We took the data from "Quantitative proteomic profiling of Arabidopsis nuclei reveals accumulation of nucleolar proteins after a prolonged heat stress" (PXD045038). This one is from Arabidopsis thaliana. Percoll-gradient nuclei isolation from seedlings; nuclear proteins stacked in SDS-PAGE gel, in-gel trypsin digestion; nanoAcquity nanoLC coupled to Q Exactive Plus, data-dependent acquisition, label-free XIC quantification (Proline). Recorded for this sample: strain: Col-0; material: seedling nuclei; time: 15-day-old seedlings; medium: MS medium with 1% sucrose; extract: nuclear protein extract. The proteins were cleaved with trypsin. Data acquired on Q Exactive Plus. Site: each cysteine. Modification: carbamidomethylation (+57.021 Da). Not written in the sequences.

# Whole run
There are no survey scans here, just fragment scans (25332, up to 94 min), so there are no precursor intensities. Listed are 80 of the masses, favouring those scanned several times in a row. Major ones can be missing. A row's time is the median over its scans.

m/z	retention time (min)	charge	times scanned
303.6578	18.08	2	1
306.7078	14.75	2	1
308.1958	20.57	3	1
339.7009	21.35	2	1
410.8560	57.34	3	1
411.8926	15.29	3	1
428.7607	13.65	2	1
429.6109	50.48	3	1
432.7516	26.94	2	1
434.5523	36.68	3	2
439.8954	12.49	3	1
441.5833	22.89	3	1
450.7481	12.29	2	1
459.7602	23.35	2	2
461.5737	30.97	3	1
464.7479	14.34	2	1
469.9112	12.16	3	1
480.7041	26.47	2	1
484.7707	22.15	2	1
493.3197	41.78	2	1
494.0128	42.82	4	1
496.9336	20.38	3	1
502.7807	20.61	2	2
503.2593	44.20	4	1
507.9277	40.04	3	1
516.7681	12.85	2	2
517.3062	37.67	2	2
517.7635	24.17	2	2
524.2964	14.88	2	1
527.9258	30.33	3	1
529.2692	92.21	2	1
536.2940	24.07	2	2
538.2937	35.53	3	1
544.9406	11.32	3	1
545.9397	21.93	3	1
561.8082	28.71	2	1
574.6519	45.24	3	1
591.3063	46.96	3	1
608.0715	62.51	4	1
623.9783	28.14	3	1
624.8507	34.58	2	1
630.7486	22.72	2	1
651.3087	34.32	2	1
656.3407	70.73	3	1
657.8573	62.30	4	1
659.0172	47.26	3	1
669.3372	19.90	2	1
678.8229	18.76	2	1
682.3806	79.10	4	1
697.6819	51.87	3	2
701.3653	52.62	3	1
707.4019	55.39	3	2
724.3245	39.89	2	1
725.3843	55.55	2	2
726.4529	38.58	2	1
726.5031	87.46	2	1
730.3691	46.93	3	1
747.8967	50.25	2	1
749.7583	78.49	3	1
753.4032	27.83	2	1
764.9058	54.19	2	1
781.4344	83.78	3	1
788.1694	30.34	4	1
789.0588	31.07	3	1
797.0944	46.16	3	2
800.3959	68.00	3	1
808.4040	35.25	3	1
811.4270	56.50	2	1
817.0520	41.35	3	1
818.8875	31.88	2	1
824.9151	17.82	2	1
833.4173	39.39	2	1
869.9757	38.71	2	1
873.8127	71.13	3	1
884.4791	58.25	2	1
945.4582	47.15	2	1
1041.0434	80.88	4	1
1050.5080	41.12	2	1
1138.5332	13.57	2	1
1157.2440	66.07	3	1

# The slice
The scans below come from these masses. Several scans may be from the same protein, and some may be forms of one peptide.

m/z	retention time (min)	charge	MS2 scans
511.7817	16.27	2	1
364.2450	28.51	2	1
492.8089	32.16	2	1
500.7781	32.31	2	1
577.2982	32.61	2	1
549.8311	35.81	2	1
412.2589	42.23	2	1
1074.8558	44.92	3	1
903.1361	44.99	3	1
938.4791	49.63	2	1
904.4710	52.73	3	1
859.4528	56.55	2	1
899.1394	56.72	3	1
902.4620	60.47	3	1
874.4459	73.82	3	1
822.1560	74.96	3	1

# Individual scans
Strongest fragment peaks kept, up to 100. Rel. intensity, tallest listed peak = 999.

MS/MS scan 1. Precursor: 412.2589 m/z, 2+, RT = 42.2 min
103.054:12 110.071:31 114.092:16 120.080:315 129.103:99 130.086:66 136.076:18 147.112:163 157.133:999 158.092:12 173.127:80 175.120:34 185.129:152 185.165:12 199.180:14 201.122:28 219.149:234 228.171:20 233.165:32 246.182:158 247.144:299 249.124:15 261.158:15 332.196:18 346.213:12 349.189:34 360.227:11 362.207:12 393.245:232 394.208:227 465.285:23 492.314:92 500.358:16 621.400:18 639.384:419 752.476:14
Match: AIFVFVK (high, 99%)
Ion assignments:
120.080	immonium F
129.103	y1-H2O
130.086	y1-NH3
147.112	y1
157.133	a2
185.129	b2
219.149	internal FV-CO
228.171	y2-H2O
233.165	internal IF-CO
246.182	y2
247.144	internal FV
261.158	internal IF
332.196	b3
346.213	internal VFV
360.227	internal IFV
393.245	y3
394.208	internal FVF
492.314	y4
639.384	y5
752.476	y6

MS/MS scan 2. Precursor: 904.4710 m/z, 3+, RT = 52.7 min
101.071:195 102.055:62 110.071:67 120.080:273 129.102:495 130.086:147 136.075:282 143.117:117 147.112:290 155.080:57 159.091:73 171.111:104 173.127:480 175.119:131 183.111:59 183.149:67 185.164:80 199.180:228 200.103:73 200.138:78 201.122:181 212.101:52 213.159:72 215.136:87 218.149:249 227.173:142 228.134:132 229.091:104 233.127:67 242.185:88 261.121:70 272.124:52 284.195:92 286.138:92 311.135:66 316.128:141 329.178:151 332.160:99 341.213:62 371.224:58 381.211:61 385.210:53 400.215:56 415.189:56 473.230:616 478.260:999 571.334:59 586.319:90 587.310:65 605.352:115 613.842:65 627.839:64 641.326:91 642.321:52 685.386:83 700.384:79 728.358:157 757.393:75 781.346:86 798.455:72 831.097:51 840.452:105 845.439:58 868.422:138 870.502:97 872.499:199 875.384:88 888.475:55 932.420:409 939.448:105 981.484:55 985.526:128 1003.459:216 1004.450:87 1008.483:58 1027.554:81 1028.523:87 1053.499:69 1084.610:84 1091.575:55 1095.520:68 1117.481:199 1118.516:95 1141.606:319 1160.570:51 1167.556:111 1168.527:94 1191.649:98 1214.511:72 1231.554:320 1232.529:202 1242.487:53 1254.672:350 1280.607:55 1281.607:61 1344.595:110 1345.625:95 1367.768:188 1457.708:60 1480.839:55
Match: IKESIEGLDVGILINNAGM(+15.99)SYPYAK (high, 99%)
Ion assignments:
102.055	immonium E
129.102	y1-H2O
130.086	y1-NH3
136.075	immonium Y
143.117	internal GL-CO
147.112	y1
171.111	internal GL
199.180	internal IL-CO
200.138	y2-H2O
201.122	y2-NH3
218.149	y2
227.173	internal IL
228.134	internal IN
229.091	internal NN
233.127	internal YP-CO
242.185	b2
261.121	internal YP
272.124	internal DVG
284.195	internal GIL
286.138	internal GLD
332.160	internal PYA
371.224	b3
381.211	y3
478.260	y4
571.334	b5
627.839	b12(2+)
641.326	y5
700.384	b6
728.358	y6
757.393	b7
870.502	b8
875.384	y7
932.420	y8
939.448	y9-CH4SO
985.526	b9
1003.459	y9
1053.499	y10-CH4SO
1084.610	b10
1117.481	y10
1141.606	b11
1214.511	y11-NH3
1231.554	y11
1254.672	b12
1344.595	y12
1367.768	b13
1457.708	y13
1480.839	b14

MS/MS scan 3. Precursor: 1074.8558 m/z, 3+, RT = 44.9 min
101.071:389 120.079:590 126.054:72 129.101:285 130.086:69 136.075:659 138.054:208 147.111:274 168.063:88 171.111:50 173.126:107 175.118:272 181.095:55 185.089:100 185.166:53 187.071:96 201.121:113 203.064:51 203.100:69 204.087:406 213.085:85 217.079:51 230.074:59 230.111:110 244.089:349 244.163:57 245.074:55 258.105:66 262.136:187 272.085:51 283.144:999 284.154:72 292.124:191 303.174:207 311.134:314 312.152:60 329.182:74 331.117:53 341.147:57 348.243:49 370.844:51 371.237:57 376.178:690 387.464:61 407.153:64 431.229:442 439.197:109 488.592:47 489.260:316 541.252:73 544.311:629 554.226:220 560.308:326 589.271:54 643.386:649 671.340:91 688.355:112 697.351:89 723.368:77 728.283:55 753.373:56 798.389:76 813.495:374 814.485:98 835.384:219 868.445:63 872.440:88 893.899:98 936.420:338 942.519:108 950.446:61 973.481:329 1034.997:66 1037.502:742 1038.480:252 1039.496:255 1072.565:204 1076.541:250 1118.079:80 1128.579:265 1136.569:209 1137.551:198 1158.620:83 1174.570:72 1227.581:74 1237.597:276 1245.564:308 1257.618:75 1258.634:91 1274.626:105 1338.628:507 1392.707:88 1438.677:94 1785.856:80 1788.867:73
Match: FYQDSSFLTRPDVTGAVTTVTTM(+15.99)QAINDK (high, 99%)
Ion assignments:
101.071	immonium Q
120.079	immonium F
129.101	y1-H2O
130.086	y1-NH3
136.075	immonium Y
147.111	y1
230.111	internal TGA
262.136	y2
283.144	a2
311.134	b2
312.152	internal PDV
329.182	internal VTGA
371.237	internal LTR
376.178	y3
407.153	internal YQD
439.197	b3
489.260	y4
554.226	b4
560.308	y5
671.340	y6-NH3
688.355	y6
728.283	b6
835.384	y7
872.440	y8-CH4SO
1034.997	b19-H2O(2+)
1037.502	y9
1118.079	y21(2+)
1136.569	y10
1227.581	b10-H2O
1237.597	y11
1245.564	b10
1338.628	y12
1392.707	y26(2+)
1785.856	b16

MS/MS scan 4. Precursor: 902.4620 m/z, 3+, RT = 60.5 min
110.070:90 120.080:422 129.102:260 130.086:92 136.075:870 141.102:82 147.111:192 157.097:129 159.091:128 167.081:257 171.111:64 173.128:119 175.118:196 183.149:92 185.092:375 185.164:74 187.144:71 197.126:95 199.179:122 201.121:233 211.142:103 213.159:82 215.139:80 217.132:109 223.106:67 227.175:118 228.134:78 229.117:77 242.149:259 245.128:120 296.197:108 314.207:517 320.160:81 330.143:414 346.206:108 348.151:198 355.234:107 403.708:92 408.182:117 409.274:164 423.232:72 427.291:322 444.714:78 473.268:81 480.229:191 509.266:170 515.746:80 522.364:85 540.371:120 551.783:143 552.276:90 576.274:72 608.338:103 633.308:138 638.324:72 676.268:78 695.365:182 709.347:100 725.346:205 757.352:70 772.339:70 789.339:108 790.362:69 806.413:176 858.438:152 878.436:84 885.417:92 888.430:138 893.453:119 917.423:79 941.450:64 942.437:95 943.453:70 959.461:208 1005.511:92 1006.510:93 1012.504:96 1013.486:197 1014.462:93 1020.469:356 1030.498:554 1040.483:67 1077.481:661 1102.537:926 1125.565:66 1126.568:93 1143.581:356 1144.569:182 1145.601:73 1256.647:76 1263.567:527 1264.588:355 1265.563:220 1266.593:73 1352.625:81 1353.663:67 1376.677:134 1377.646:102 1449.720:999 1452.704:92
Match: GAIINM(+15.99)GSGAAALIPSYPFYSVYAGAK (high, 99%)
Ion assignments:
120.080	immonium F
129.102	y1-H2O
130.086	y1-NH3
136.075	immonium Y
147.111	y1
157.097	internal PS-CO
167.081	internal PS-H2O
183.149	internal IP-CO
185.092	internal PS
199.179	internal II-CO
201.121	y2-NH3
211.142	internal IP
217.132	internal PF-CO
227.175	internal II
228.134	internal IN
242.149	b3
245.128	internal PF
330.143	internal PSY-H2O
346.206	y4
348.151	internal PSY
355.234	b4
509.266	y5
551.783	y10(2+)
608.338	y6
633.308	y11(2+)
695.365	y7
725.346	y13(2+)
757.352	internal PFYSVY
858.438	y8
888.430	b10
941.450	b11-H2O
942.437	b11-NH3
959.461	b11
1005.511	y9
1006.510	y9 iso1
1012.504	b12-H2O
1013.486	b12-NH3
1030.498	b12
1102.537	y10
1125.565	b13-H2O
1126.568	b13-NH3
1143.581	b13
1256.647	b14
1449.720	y13

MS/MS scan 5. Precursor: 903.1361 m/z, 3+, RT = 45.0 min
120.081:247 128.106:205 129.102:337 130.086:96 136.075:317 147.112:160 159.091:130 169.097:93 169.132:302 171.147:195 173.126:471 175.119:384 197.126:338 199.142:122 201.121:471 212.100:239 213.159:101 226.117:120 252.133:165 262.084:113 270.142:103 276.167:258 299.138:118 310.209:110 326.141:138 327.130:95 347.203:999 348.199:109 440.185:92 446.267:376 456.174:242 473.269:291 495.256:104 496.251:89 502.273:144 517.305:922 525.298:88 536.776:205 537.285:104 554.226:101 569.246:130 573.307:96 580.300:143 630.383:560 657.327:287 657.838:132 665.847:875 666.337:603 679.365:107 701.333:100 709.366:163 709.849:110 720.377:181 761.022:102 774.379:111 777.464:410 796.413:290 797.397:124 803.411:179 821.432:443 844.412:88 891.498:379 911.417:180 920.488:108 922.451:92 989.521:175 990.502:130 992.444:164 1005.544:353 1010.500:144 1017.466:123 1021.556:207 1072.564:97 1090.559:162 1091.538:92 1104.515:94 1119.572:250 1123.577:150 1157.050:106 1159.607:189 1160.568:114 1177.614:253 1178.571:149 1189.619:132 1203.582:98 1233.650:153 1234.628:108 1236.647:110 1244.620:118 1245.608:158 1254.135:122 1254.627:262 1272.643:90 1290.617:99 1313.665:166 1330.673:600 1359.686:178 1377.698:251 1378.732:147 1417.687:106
Match: VTPPGLHAFTPATSPNNNNFIAVATR (high, 99%)
Ion assignments:
120.081	immonium F
169.097	internal PA
173.126	a2
175.119	y1
201.121	b2
212.100	internal PN
252.133	internal PPG
270.142	internal TPA
276.167	y2
326.141	internal PNN
347.203	y3
440.185	internal PNNN
446.267	y4
502.273	b10-H2O(2+)
517.305	y5
554.226	internal PNNNN
573.307	internal PPGLHA
630.383	y6
657.327	y12-NH3(2+)
665.847	y12(2+)
709.366	y13(2+)
777.464	y7
891.498	y8
920.488	b9
1005.544	y9
1021.556	b10
1119.572	y10
1189.619	b12
1233.650	y11
1245.608	y24-NH3(2+)
1254.135	y24(2+)
1254.627	y24(2+) iso1
1272.643	b13-H2O
1313.665	y12-NH3
1330.673	y12
1359.686	b14-H2O
1377.698	b14
1417.687	y13

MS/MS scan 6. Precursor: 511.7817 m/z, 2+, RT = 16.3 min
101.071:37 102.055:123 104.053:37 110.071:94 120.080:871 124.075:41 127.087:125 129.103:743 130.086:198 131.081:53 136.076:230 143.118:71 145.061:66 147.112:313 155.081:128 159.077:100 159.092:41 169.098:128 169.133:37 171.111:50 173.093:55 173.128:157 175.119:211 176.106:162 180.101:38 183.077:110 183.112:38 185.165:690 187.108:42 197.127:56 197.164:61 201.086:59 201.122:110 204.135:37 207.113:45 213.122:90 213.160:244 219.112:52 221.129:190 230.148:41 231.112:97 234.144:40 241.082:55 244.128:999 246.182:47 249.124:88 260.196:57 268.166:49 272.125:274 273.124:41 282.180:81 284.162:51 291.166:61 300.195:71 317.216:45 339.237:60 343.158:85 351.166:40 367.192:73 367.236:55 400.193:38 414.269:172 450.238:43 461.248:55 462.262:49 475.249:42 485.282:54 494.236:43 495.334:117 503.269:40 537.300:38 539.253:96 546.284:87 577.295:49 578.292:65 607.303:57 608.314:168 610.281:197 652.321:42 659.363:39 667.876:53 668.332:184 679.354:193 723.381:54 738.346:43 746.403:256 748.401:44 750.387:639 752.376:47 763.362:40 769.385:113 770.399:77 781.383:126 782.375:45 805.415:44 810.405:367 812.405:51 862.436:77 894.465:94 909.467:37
Match: IVSIASTM(+15.99)GK (high, 99%)
Ion assignments:
104.053	immonium M
129.103	y1-H2O
130.086	y1-NH3
147.112	y1
185.165	a2
187.108	y2-NH3
204.135	y2
213.160	b2
282.180	b3-H2O
300.195	b3
351.166	y3
475.249	y5-CH4SO
503.269	prec-NH3(2+)
539.253	y5
610.281	y6
723.381	y7
746.403	y8-CH4SO
810.405	y8
909.467	y9

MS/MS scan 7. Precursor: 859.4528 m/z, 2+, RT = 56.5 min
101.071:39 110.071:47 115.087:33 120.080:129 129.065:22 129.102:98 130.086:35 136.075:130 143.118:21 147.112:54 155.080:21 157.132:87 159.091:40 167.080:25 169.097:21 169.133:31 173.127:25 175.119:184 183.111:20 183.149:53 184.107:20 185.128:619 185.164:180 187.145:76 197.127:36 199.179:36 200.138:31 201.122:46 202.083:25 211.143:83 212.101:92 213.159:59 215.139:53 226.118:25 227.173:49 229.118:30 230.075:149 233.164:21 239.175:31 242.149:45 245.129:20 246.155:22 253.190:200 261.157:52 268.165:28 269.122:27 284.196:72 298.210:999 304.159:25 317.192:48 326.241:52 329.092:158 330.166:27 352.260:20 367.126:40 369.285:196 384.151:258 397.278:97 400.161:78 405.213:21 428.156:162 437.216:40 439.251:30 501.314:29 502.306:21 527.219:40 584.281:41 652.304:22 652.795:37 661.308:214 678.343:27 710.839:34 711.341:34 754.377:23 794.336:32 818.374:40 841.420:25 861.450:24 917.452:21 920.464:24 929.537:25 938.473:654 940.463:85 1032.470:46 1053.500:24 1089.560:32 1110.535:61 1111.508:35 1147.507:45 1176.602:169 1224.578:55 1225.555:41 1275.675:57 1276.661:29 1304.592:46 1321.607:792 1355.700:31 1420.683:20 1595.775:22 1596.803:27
Match: LALVPNGDPSGLFFDR (high, 99%)
Ion assignments:
120.080	immonium F
157.132	a2
169.133	internal VP-CO
175.119	y1
184.107	internal PN-CO
185.128	b2
185.164	internal LV-CO
197.127	internal VP
212.101	internal PN
213.159	internal LV
233.164	internal LF-CO
261.157	internal LF
269.122	internal PNG
284.196	internal ALV
298.210	b3
369.285	a4
384.151	internal PNGD
397.278	b4
405.213	internal SGLF
437.216	y3
584.281	y4
652.304	y12-H2O(2+)
652.795	y12-NH3(2+)
661.308	y12(2+)
710.839	y13(2+)
711.341	y13(2+) iso1
754.377	y6
841.420	y7
920.464	y8-H2O
938.473	y8
1053.500	y9
1110.535	y10
1224.578	y11
1304.592	y12-NH3
1321.607	y12
1420.683	y13
Probable second peptide in the scan: CGQVVSCSDILALAAR [z=2] - y2 246.155, y3 317.192, y5 501.314, y9 929.537, y11 1176.602, y12 1275.675

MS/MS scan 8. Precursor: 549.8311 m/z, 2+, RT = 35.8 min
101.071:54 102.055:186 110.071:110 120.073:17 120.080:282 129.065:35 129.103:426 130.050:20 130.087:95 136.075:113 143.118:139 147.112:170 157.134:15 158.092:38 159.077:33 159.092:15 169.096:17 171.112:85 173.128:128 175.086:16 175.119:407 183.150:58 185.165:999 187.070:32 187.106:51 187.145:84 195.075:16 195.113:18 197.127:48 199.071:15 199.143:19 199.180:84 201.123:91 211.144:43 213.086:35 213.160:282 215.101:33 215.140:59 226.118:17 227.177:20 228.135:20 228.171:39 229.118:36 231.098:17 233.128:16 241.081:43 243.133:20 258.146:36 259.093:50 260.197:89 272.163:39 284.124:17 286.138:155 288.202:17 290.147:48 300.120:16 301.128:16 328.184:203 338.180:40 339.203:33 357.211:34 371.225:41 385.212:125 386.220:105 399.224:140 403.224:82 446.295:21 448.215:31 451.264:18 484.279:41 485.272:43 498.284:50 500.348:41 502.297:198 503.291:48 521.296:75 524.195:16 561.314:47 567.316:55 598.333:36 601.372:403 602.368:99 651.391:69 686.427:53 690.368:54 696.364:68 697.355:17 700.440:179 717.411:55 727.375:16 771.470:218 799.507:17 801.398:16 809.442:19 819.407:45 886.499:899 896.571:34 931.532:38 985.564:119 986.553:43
Match: IVDAVVVLDR (high, 99%)
Ion assignments:
143.118	internal AV-CO
158.092	y1-NH3
159.077	internal DA-CO
171.112	internal AV
175.119	y1
185.165	a2
187.070	internal DA
187.106	internal VD-CO
199.143	internal VV
201.123	internal LD-CO
213.160	b2
215.101	internal VD
229.118	internal LD
286.138	internal VDA
290.147	y2
328.184	b3
385.212	y3-H2O
399.224	b4
403.224	y3
484.279	y4-H2O
485.272	y4-NH3
498.284	b5
502.297	y4
601.372	y5
700.440	y6
771.470	y7
886.499	y8
985.564	y9

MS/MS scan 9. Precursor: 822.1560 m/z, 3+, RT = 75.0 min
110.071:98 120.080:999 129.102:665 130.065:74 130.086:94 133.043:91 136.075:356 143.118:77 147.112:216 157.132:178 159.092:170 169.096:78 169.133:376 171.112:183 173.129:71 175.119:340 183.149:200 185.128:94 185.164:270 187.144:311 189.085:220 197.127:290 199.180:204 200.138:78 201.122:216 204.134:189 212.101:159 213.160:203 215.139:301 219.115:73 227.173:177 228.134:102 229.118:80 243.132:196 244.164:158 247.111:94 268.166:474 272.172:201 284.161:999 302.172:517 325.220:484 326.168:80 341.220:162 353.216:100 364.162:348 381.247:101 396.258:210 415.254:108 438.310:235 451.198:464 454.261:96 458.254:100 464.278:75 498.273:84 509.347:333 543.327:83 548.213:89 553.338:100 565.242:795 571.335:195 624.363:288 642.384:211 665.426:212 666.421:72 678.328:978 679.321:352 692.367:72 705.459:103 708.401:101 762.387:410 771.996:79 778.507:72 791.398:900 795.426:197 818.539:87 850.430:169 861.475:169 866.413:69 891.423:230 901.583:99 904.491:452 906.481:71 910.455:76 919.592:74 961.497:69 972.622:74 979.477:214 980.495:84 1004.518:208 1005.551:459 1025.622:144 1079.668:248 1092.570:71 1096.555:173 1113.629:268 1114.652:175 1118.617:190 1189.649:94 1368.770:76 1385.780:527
Match: TSILGVAPVKIPVALTLLLNSCGK (high, 99%)
Ion assignments:
129.102	y1-H2O
130.086	y1-NH3
133.043	immonium C(cam)
147.112	y1
189.085	b2
204.134	y2
228.134	internal GVA
268.166	internal VAP
284.161	b3-H2O
302.172	b3
341.220	internal LLN
364.162	y3
381.247	internal IPVA
396.258	internal APVK
415.254	b4
438.310	internal PVKI
451.198	y4
454.261	b5-H2O
548.213	y5-NH3
553.338	b6-H2O
565.242	y5
571.335	b6
624.363	b7-H2O
642.384	b7
678.328	y6
771.996	b16-H2O(2+)
791.398	y7
904.491	y8
1005.551	y9
1025.622	y20(2+)
1079.668	b11
1118.617	y10
1189.649	y11
1368.770	y13-NH3
1385.780	y13

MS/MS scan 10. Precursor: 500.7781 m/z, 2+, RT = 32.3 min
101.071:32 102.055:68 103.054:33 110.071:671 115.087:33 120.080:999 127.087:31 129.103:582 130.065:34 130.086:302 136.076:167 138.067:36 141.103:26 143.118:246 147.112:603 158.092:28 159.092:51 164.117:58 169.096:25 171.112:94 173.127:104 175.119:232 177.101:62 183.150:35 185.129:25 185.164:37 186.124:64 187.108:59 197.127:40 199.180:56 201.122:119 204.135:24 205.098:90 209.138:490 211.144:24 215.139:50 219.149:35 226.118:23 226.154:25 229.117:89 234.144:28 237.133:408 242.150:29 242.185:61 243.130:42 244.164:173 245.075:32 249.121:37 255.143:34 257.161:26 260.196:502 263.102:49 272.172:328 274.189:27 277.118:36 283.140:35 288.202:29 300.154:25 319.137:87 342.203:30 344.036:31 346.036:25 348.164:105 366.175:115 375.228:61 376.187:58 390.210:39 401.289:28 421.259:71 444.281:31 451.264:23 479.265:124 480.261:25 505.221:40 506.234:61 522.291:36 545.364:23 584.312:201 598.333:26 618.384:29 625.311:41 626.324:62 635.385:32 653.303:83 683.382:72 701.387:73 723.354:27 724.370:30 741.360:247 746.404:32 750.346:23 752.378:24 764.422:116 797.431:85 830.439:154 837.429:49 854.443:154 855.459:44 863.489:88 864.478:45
Match: HVELFDLK (high, 99%)
Ion assignments:
102.055	immonium E
110.071	immonium H
120.080	immonium F
129.103	y1-H2O
130.086	y1-NH3
147.112	y1
201.122	internal VE-CO
209.138	a2
229.117	internal VE
237.133	b2
242.185	y2-H2O
260.196	y2
263.102	internal FD
342.203	internal VEL
348.164	b3-H2O
366.175	b3
375.228	y3
376.187	internal LFD
451.264	a4
479.265	b4
522.291	y4
598.333	a5
626.324	b5
635.385	y5
723.354	b6-H2O
741.360	b6
746.404	y6-H2O
764.422	y6
854.443	b7
863.489	y7

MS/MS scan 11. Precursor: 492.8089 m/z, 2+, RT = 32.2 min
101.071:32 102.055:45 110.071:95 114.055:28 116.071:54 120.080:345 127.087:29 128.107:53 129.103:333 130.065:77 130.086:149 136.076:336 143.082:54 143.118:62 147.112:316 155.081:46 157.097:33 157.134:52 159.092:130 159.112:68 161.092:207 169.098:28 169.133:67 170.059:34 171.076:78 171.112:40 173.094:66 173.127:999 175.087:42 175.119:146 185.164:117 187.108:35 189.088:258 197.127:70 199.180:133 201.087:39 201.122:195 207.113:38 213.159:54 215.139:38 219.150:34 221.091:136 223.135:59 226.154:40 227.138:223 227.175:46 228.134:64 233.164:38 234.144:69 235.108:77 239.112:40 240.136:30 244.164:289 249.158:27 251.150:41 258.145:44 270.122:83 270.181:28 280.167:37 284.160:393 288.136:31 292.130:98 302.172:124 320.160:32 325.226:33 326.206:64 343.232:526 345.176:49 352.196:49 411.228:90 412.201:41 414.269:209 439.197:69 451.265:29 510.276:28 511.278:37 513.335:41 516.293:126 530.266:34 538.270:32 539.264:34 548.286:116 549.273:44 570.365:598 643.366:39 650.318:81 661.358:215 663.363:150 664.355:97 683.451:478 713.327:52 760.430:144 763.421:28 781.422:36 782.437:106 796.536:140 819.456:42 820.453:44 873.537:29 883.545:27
Relative to scan 9, the neutral mass is about 1479.84 Da lighter. Shared peaks include scan 9's b2, b3 and y1.
Match: TSILGVAPVK (high, 99%)
Ion assignments:
129.103	y1-H2O
130.086	y1-NH3
147.112	y1
161.092	a2
171.076	b2-H2O
189.088	b2
228.134	internal GVA
270.181	internal LGV
284.160	b3-H2O
302.172	b3
326.206	y3-NH3
343.232	y3
414.269	y4
513.335	y5
570.365	y6
683.451	y7
796.536	y8
883.545	y9

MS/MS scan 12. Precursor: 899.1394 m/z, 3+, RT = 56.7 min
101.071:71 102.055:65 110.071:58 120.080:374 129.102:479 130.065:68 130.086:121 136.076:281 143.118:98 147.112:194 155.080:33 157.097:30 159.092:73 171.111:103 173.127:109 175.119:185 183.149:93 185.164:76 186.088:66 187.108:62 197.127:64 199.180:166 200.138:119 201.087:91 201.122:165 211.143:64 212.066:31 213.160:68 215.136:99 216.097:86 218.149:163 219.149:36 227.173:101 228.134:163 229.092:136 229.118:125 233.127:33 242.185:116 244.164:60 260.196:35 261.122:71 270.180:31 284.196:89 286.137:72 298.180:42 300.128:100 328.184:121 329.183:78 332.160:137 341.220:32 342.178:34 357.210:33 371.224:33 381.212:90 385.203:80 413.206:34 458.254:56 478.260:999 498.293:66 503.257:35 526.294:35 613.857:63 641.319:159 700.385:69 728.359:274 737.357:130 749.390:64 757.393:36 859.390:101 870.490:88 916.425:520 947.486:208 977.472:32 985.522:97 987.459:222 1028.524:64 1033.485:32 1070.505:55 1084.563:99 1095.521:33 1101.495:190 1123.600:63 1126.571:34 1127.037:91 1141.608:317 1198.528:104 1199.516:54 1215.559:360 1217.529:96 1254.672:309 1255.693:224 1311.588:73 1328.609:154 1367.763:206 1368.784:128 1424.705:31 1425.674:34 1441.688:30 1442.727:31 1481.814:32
Compared with scan 2, this peptide measures about 15.99 Da lighter. Shared peaks include scan 2's b12, b13, y1, y2, y3, y4, y5 and y6. Moved by the same mass: scan 2's y7 to 859.390, y8 to 916.425, y9 to 987.459, y10 to 1101.495, y11 to 1215.559.
Match: IKESIEGLDVGILINNAGMSYPYAK (high, 99%)
Ion assignments:
102.055	immonium E
129.102	y1-H2O
130.086	y1-NH3
136.076	immonium Y
143.118	internal GL-CO
147.112	y1
157.097	internal VG
171.111	internal GL
186.088	internal NA
199.180	internal IL-CO
200.138	y2-H2O
201.122	y2-NH3
218.149	y2
227.173	internal IL
228.134	internal IN
229.092	internal NN
229.118	internal LD
233.127	internal YP-CO
242.185	b2
261.122	internal YP
270.180	internal VGI
284.196	internal GIL
286.137	internal GLD
300.128	internal NNA
328.184	internal LDV
332.160	internal PYA
341.220	internal LIN
342.178	b6-NH3(2+)
371.224	b3
381.212	y3
385.203	internal GLDV
458.254	b4
478.260	y4
641.319	y5
700.385	b6
728.359	y6
859.390	y7
870.490	b8
916.425	y8
985.522	b9
987.459	y9
1101.495	y10
1123.600	b11-H2O
1141.608	b11
1198.528	y11-NH3
1215.559	y11
1254.672	b12
1311.588	y12-NH3
1328.609	y12
1367.763	b13
1424.705	y13-NH3
1441.688	y13

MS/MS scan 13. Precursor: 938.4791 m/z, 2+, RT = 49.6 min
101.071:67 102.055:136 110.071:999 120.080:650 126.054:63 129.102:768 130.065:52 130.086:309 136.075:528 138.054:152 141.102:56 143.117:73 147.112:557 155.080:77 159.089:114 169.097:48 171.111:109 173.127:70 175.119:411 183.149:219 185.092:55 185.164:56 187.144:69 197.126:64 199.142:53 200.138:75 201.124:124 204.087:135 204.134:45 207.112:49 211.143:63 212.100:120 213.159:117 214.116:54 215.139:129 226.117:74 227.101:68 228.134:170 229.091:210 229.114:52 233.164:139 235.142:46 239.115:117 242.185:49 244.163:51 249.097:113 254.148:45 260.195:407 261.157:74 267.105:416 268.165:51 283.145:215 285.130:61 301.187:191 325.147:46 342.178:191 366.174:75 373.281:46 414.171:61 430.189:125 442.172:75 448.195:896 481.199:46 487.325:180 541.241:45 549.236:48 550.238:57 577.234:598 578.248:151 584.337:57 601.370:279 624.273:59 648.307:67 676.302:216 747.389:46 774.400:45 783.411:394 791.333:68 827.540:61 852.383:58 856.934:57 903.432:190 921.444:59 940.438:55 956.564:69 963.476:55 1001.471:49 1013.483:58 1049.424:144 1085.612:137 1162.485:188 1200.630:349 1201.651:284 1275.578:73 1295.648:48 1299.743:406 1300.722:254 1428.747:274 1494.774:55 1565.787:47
Match: YFHEVDEELINNLIK (high, 99%)
Ion assignments:
102.055	immonium E
110.071	immonium H
120.080	immonium F
129.102	y1-H2O
130.086	y1-NH3
136.075	immonium Y
147.112	y1
200.138	internal IN-CO
228.134	internal IN
229.091	internal NN
229.114	internal EV
242.185	y2-H2O
249.097	internal HE-H2O
260.195	y2
267.105	internal HE
283.145	a2
366.174	internal HEV
373.281	y3
414.171	internal FHE
430.189	b3-H2O
448.195	b3
481.199	internal HEVD
487.325	y4
577.234	b4
584.337	y5-NH3
601.370	y5
648.307	a5
676.302	b5
774.400	y13-H2O(2+)
783.411	y13(2+)
791.333	b6
827.540	y7
856.934	y14(2+)
956.564	y8
1049.424	b8
1085.612	y9
1162.485	b9
1200.630	y10
1275.578	b10
1428.747	y12
1565.787	y13

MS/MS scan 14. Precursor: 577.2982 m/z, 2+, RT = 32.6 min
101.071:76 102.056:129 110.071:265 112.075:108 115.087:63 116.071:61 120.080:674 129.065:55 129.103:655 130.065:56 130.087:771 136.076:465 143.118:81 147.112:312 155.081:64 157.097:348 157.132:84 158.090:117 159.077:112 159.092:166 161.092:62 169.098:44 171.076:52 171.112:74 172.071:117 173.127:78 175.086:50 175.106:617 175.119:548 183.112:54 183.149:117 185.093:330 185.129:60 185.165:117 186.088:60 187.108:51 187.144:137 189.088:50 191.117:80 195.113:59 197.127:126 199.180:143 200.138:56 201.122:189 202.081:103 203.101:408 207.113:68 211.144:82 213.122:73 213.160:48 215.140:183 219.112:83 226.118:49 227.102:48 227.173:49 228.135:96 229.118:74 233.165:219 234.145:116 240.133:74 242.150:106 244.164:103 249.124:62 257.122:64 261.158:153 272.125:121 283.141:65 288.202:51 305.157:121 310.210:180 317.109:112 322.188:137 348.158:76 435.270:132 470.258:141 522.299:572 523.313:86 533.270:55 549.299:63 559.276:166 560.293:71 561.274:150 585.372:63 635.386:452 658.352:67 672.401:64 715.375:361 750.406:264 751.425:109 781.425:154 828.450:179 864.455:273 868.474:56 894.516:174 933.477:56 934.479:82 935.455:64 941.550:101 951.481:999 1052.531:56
Match: TTSNDLSLFR (high, 99%)
Ion assignments:
120.080	immonium F
158.090	y1-NH3
175.106	a2
175.119	y1
185.093	b2-H2O
203.101	b2
272.125	b3-H2O
305.157	y2-NH3
317.109	internal SND
322.188	y2
435.270	y3
522.299	y4
635.386	y5
750.406	y6
864.455	y7
933.477	y8-H2O
951.481	y8
1052.531	y9

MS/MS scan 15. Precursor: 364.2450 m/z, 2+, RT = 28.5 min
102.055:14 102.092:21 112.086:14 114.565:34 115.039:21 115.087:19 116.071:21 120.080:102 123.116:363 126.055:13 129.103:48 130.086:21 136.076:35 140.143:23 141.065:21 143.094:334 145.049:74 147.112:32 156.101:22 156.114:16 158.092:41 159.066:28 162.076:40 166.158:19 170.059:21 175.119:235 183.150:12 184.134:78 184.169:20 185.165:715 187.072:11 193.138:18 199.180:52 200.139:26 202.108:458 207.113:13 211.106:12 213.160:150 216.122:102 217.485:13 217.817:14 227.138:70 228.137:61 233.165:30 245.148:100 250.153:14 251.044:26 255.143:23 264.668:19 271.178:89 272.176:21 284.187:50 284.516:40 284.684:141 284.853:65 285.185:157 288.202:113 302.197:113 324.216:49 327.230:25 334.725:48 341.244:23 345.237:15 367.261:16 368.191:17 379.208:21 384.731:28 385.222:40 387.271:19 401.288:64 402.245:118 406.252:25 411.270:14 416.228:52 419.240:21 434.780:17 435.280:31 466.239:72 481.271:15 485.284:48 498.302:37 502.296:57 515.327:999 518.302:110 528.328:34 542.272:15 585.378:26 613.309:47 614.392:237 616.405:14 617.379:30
Match: unassigned

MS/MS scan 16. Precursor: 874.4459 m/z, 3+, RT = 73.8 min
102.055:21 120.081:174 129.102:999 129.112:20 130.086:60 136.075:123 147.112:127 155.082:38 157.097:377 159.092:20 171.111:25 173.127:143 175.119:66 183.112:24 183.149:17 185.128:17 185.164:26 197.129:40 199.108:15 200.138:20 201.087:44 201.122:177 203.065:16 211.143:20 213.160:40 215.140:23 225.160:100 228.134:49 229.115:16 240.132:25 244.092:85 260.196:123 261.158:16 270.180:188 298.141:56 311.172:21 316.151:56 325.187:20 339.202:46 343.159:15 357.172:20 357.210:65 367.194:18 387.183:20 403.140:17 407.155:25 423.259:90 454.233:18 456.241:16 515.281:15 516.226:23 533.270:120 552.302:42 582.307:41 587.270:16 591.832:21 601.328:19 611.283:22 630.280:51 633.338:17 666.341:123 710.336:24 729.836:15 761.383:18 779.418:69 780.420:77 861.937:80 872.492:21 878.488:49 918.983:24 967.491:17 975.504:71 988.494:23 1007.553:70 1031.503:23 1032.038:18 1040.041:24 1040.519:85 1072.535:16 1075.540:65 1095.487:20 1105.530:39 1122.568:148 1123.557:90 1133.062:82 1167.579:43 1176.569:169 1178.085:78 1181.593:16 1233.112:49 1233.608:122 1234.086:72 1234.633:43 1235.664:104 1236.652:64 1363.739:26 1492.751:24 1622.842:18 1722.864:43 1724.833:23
Match: GVLSDAENLTEEKIDEVINEYLK (high, 99%)
Ion assignments:
102.055	immonium E
129.102	a2
130.086	y1-NH3
136.075	immonium Y
147.112	y1
157.097	b2
173.127	internal LS-CO
183.112	internal LS-H2O
185.164	internal VL-CO
197.129	internal LT-H2O
200.138	internal NL-CO
201.087	internal AE
201.122	internal LS
203.065	internal SD
213.160	internal VL
215.140	internal LT
228.134	internal NL
244.092	internal EN
260.196	y2
270.180	b3
316.151	internal LSD
339.202	b4-H2O
357.210	b4
387.183	internal EEK
407.155	internal NEY
423.259	y3
454.233	b5-H2O
456.241	internal EVIN
552.302	y4
666.341	y5
779.418	y6
861.937	y14(2+)
878.488	y7
975.504	y16(2+)
1007.553	y8
1031.503	y17-NH3(2+)
1040.041	y17(2+)
1075.540	y18(2+)
1105.530	y9-NH3
1122.568	y9
1133.062	y19(2+)
1167.579	y20-H2O(2+)
1176.569	y20(2+)
1233.112	y21(2+)
1233.608	y21(2+) iso1
1235.664	y10
1363.739	y11
1722.864	y14

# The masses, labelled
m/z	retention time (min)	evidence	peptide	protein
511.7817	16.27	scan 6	IVSIASTM(+15.99)GK	T1N6.22
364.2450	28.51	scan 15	no label	-
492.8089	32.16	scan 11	TSILGVAPVK	At4g00165
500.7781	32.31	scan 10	HVELFDLK	hypothetical protein (A0A178WNC1)
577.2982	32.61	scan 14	TTSNDLSLFR	hypothetical protein (A0A178WNC1)
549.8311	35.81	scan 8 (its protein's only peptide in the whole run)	IVDAVVVLDR	RBG6 (rests on one peptide)
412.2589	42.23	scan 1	AIFVFVK	ATG8A (or a close relative)
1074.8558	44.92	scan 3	FYQDSSFLTRPDVTGAVTTVTTM(+15.99)QAINDK	NTF2
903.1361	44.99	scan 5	VTPPGLHAFTPATSPNNNNFIAVATR	hypothetical protein (A0A178WNC1)
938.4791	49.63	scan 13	YFHEVDEELINNLIK	KCR1
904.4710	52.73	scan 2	IKESIEGLDVGILINNAGM(+15.99)SYPYAK	KCR1
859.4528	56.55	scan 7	LALVPNGDPSGLFFDR	T1N6.22
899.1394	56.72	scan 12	IKESIEGLDVGILINNAGMSYPYAK	KCR1
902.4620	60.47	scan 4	GAIINM(+15.99)GSGAAALIPSYPFYSVYAGAK	KCR1
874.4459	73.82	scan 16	GVLSDAENLTEEKIDEVINEYLK	T1N6.22
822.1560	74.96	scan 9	TSILGVAPVKIPVALTLLLNSCGK	At4g00165

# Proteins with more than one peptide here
- Scans 2, 4, 12 and 13: 3 peptides of Very-long-chain 3-oxoacyl-CoA reductase 1 (KCR1, Q8L9C4). These scans cover residues 122-161 and 184-210 of its 318 residues.
- Scans 5, 10 and 14: 3 peptides of hypothetical protein (At1g21670, A0A178WNC1). These scans cover residues 295-320, 328-335 and 388-397 of its 703 residues.
- Scans 6, 7 and 16: 3 peptides of T1N6.22 protein (T1N6.22, Q9LQ75). These scans cover residues 189-198, 209-231 and 304-319 of its 325 residues.
- Scans 9 and 11: 2 peptides of Putative lipid-binding protein At4g00165 (At4g00165, Q8RW93). These scans cover residues 97-120 of its 128 residues.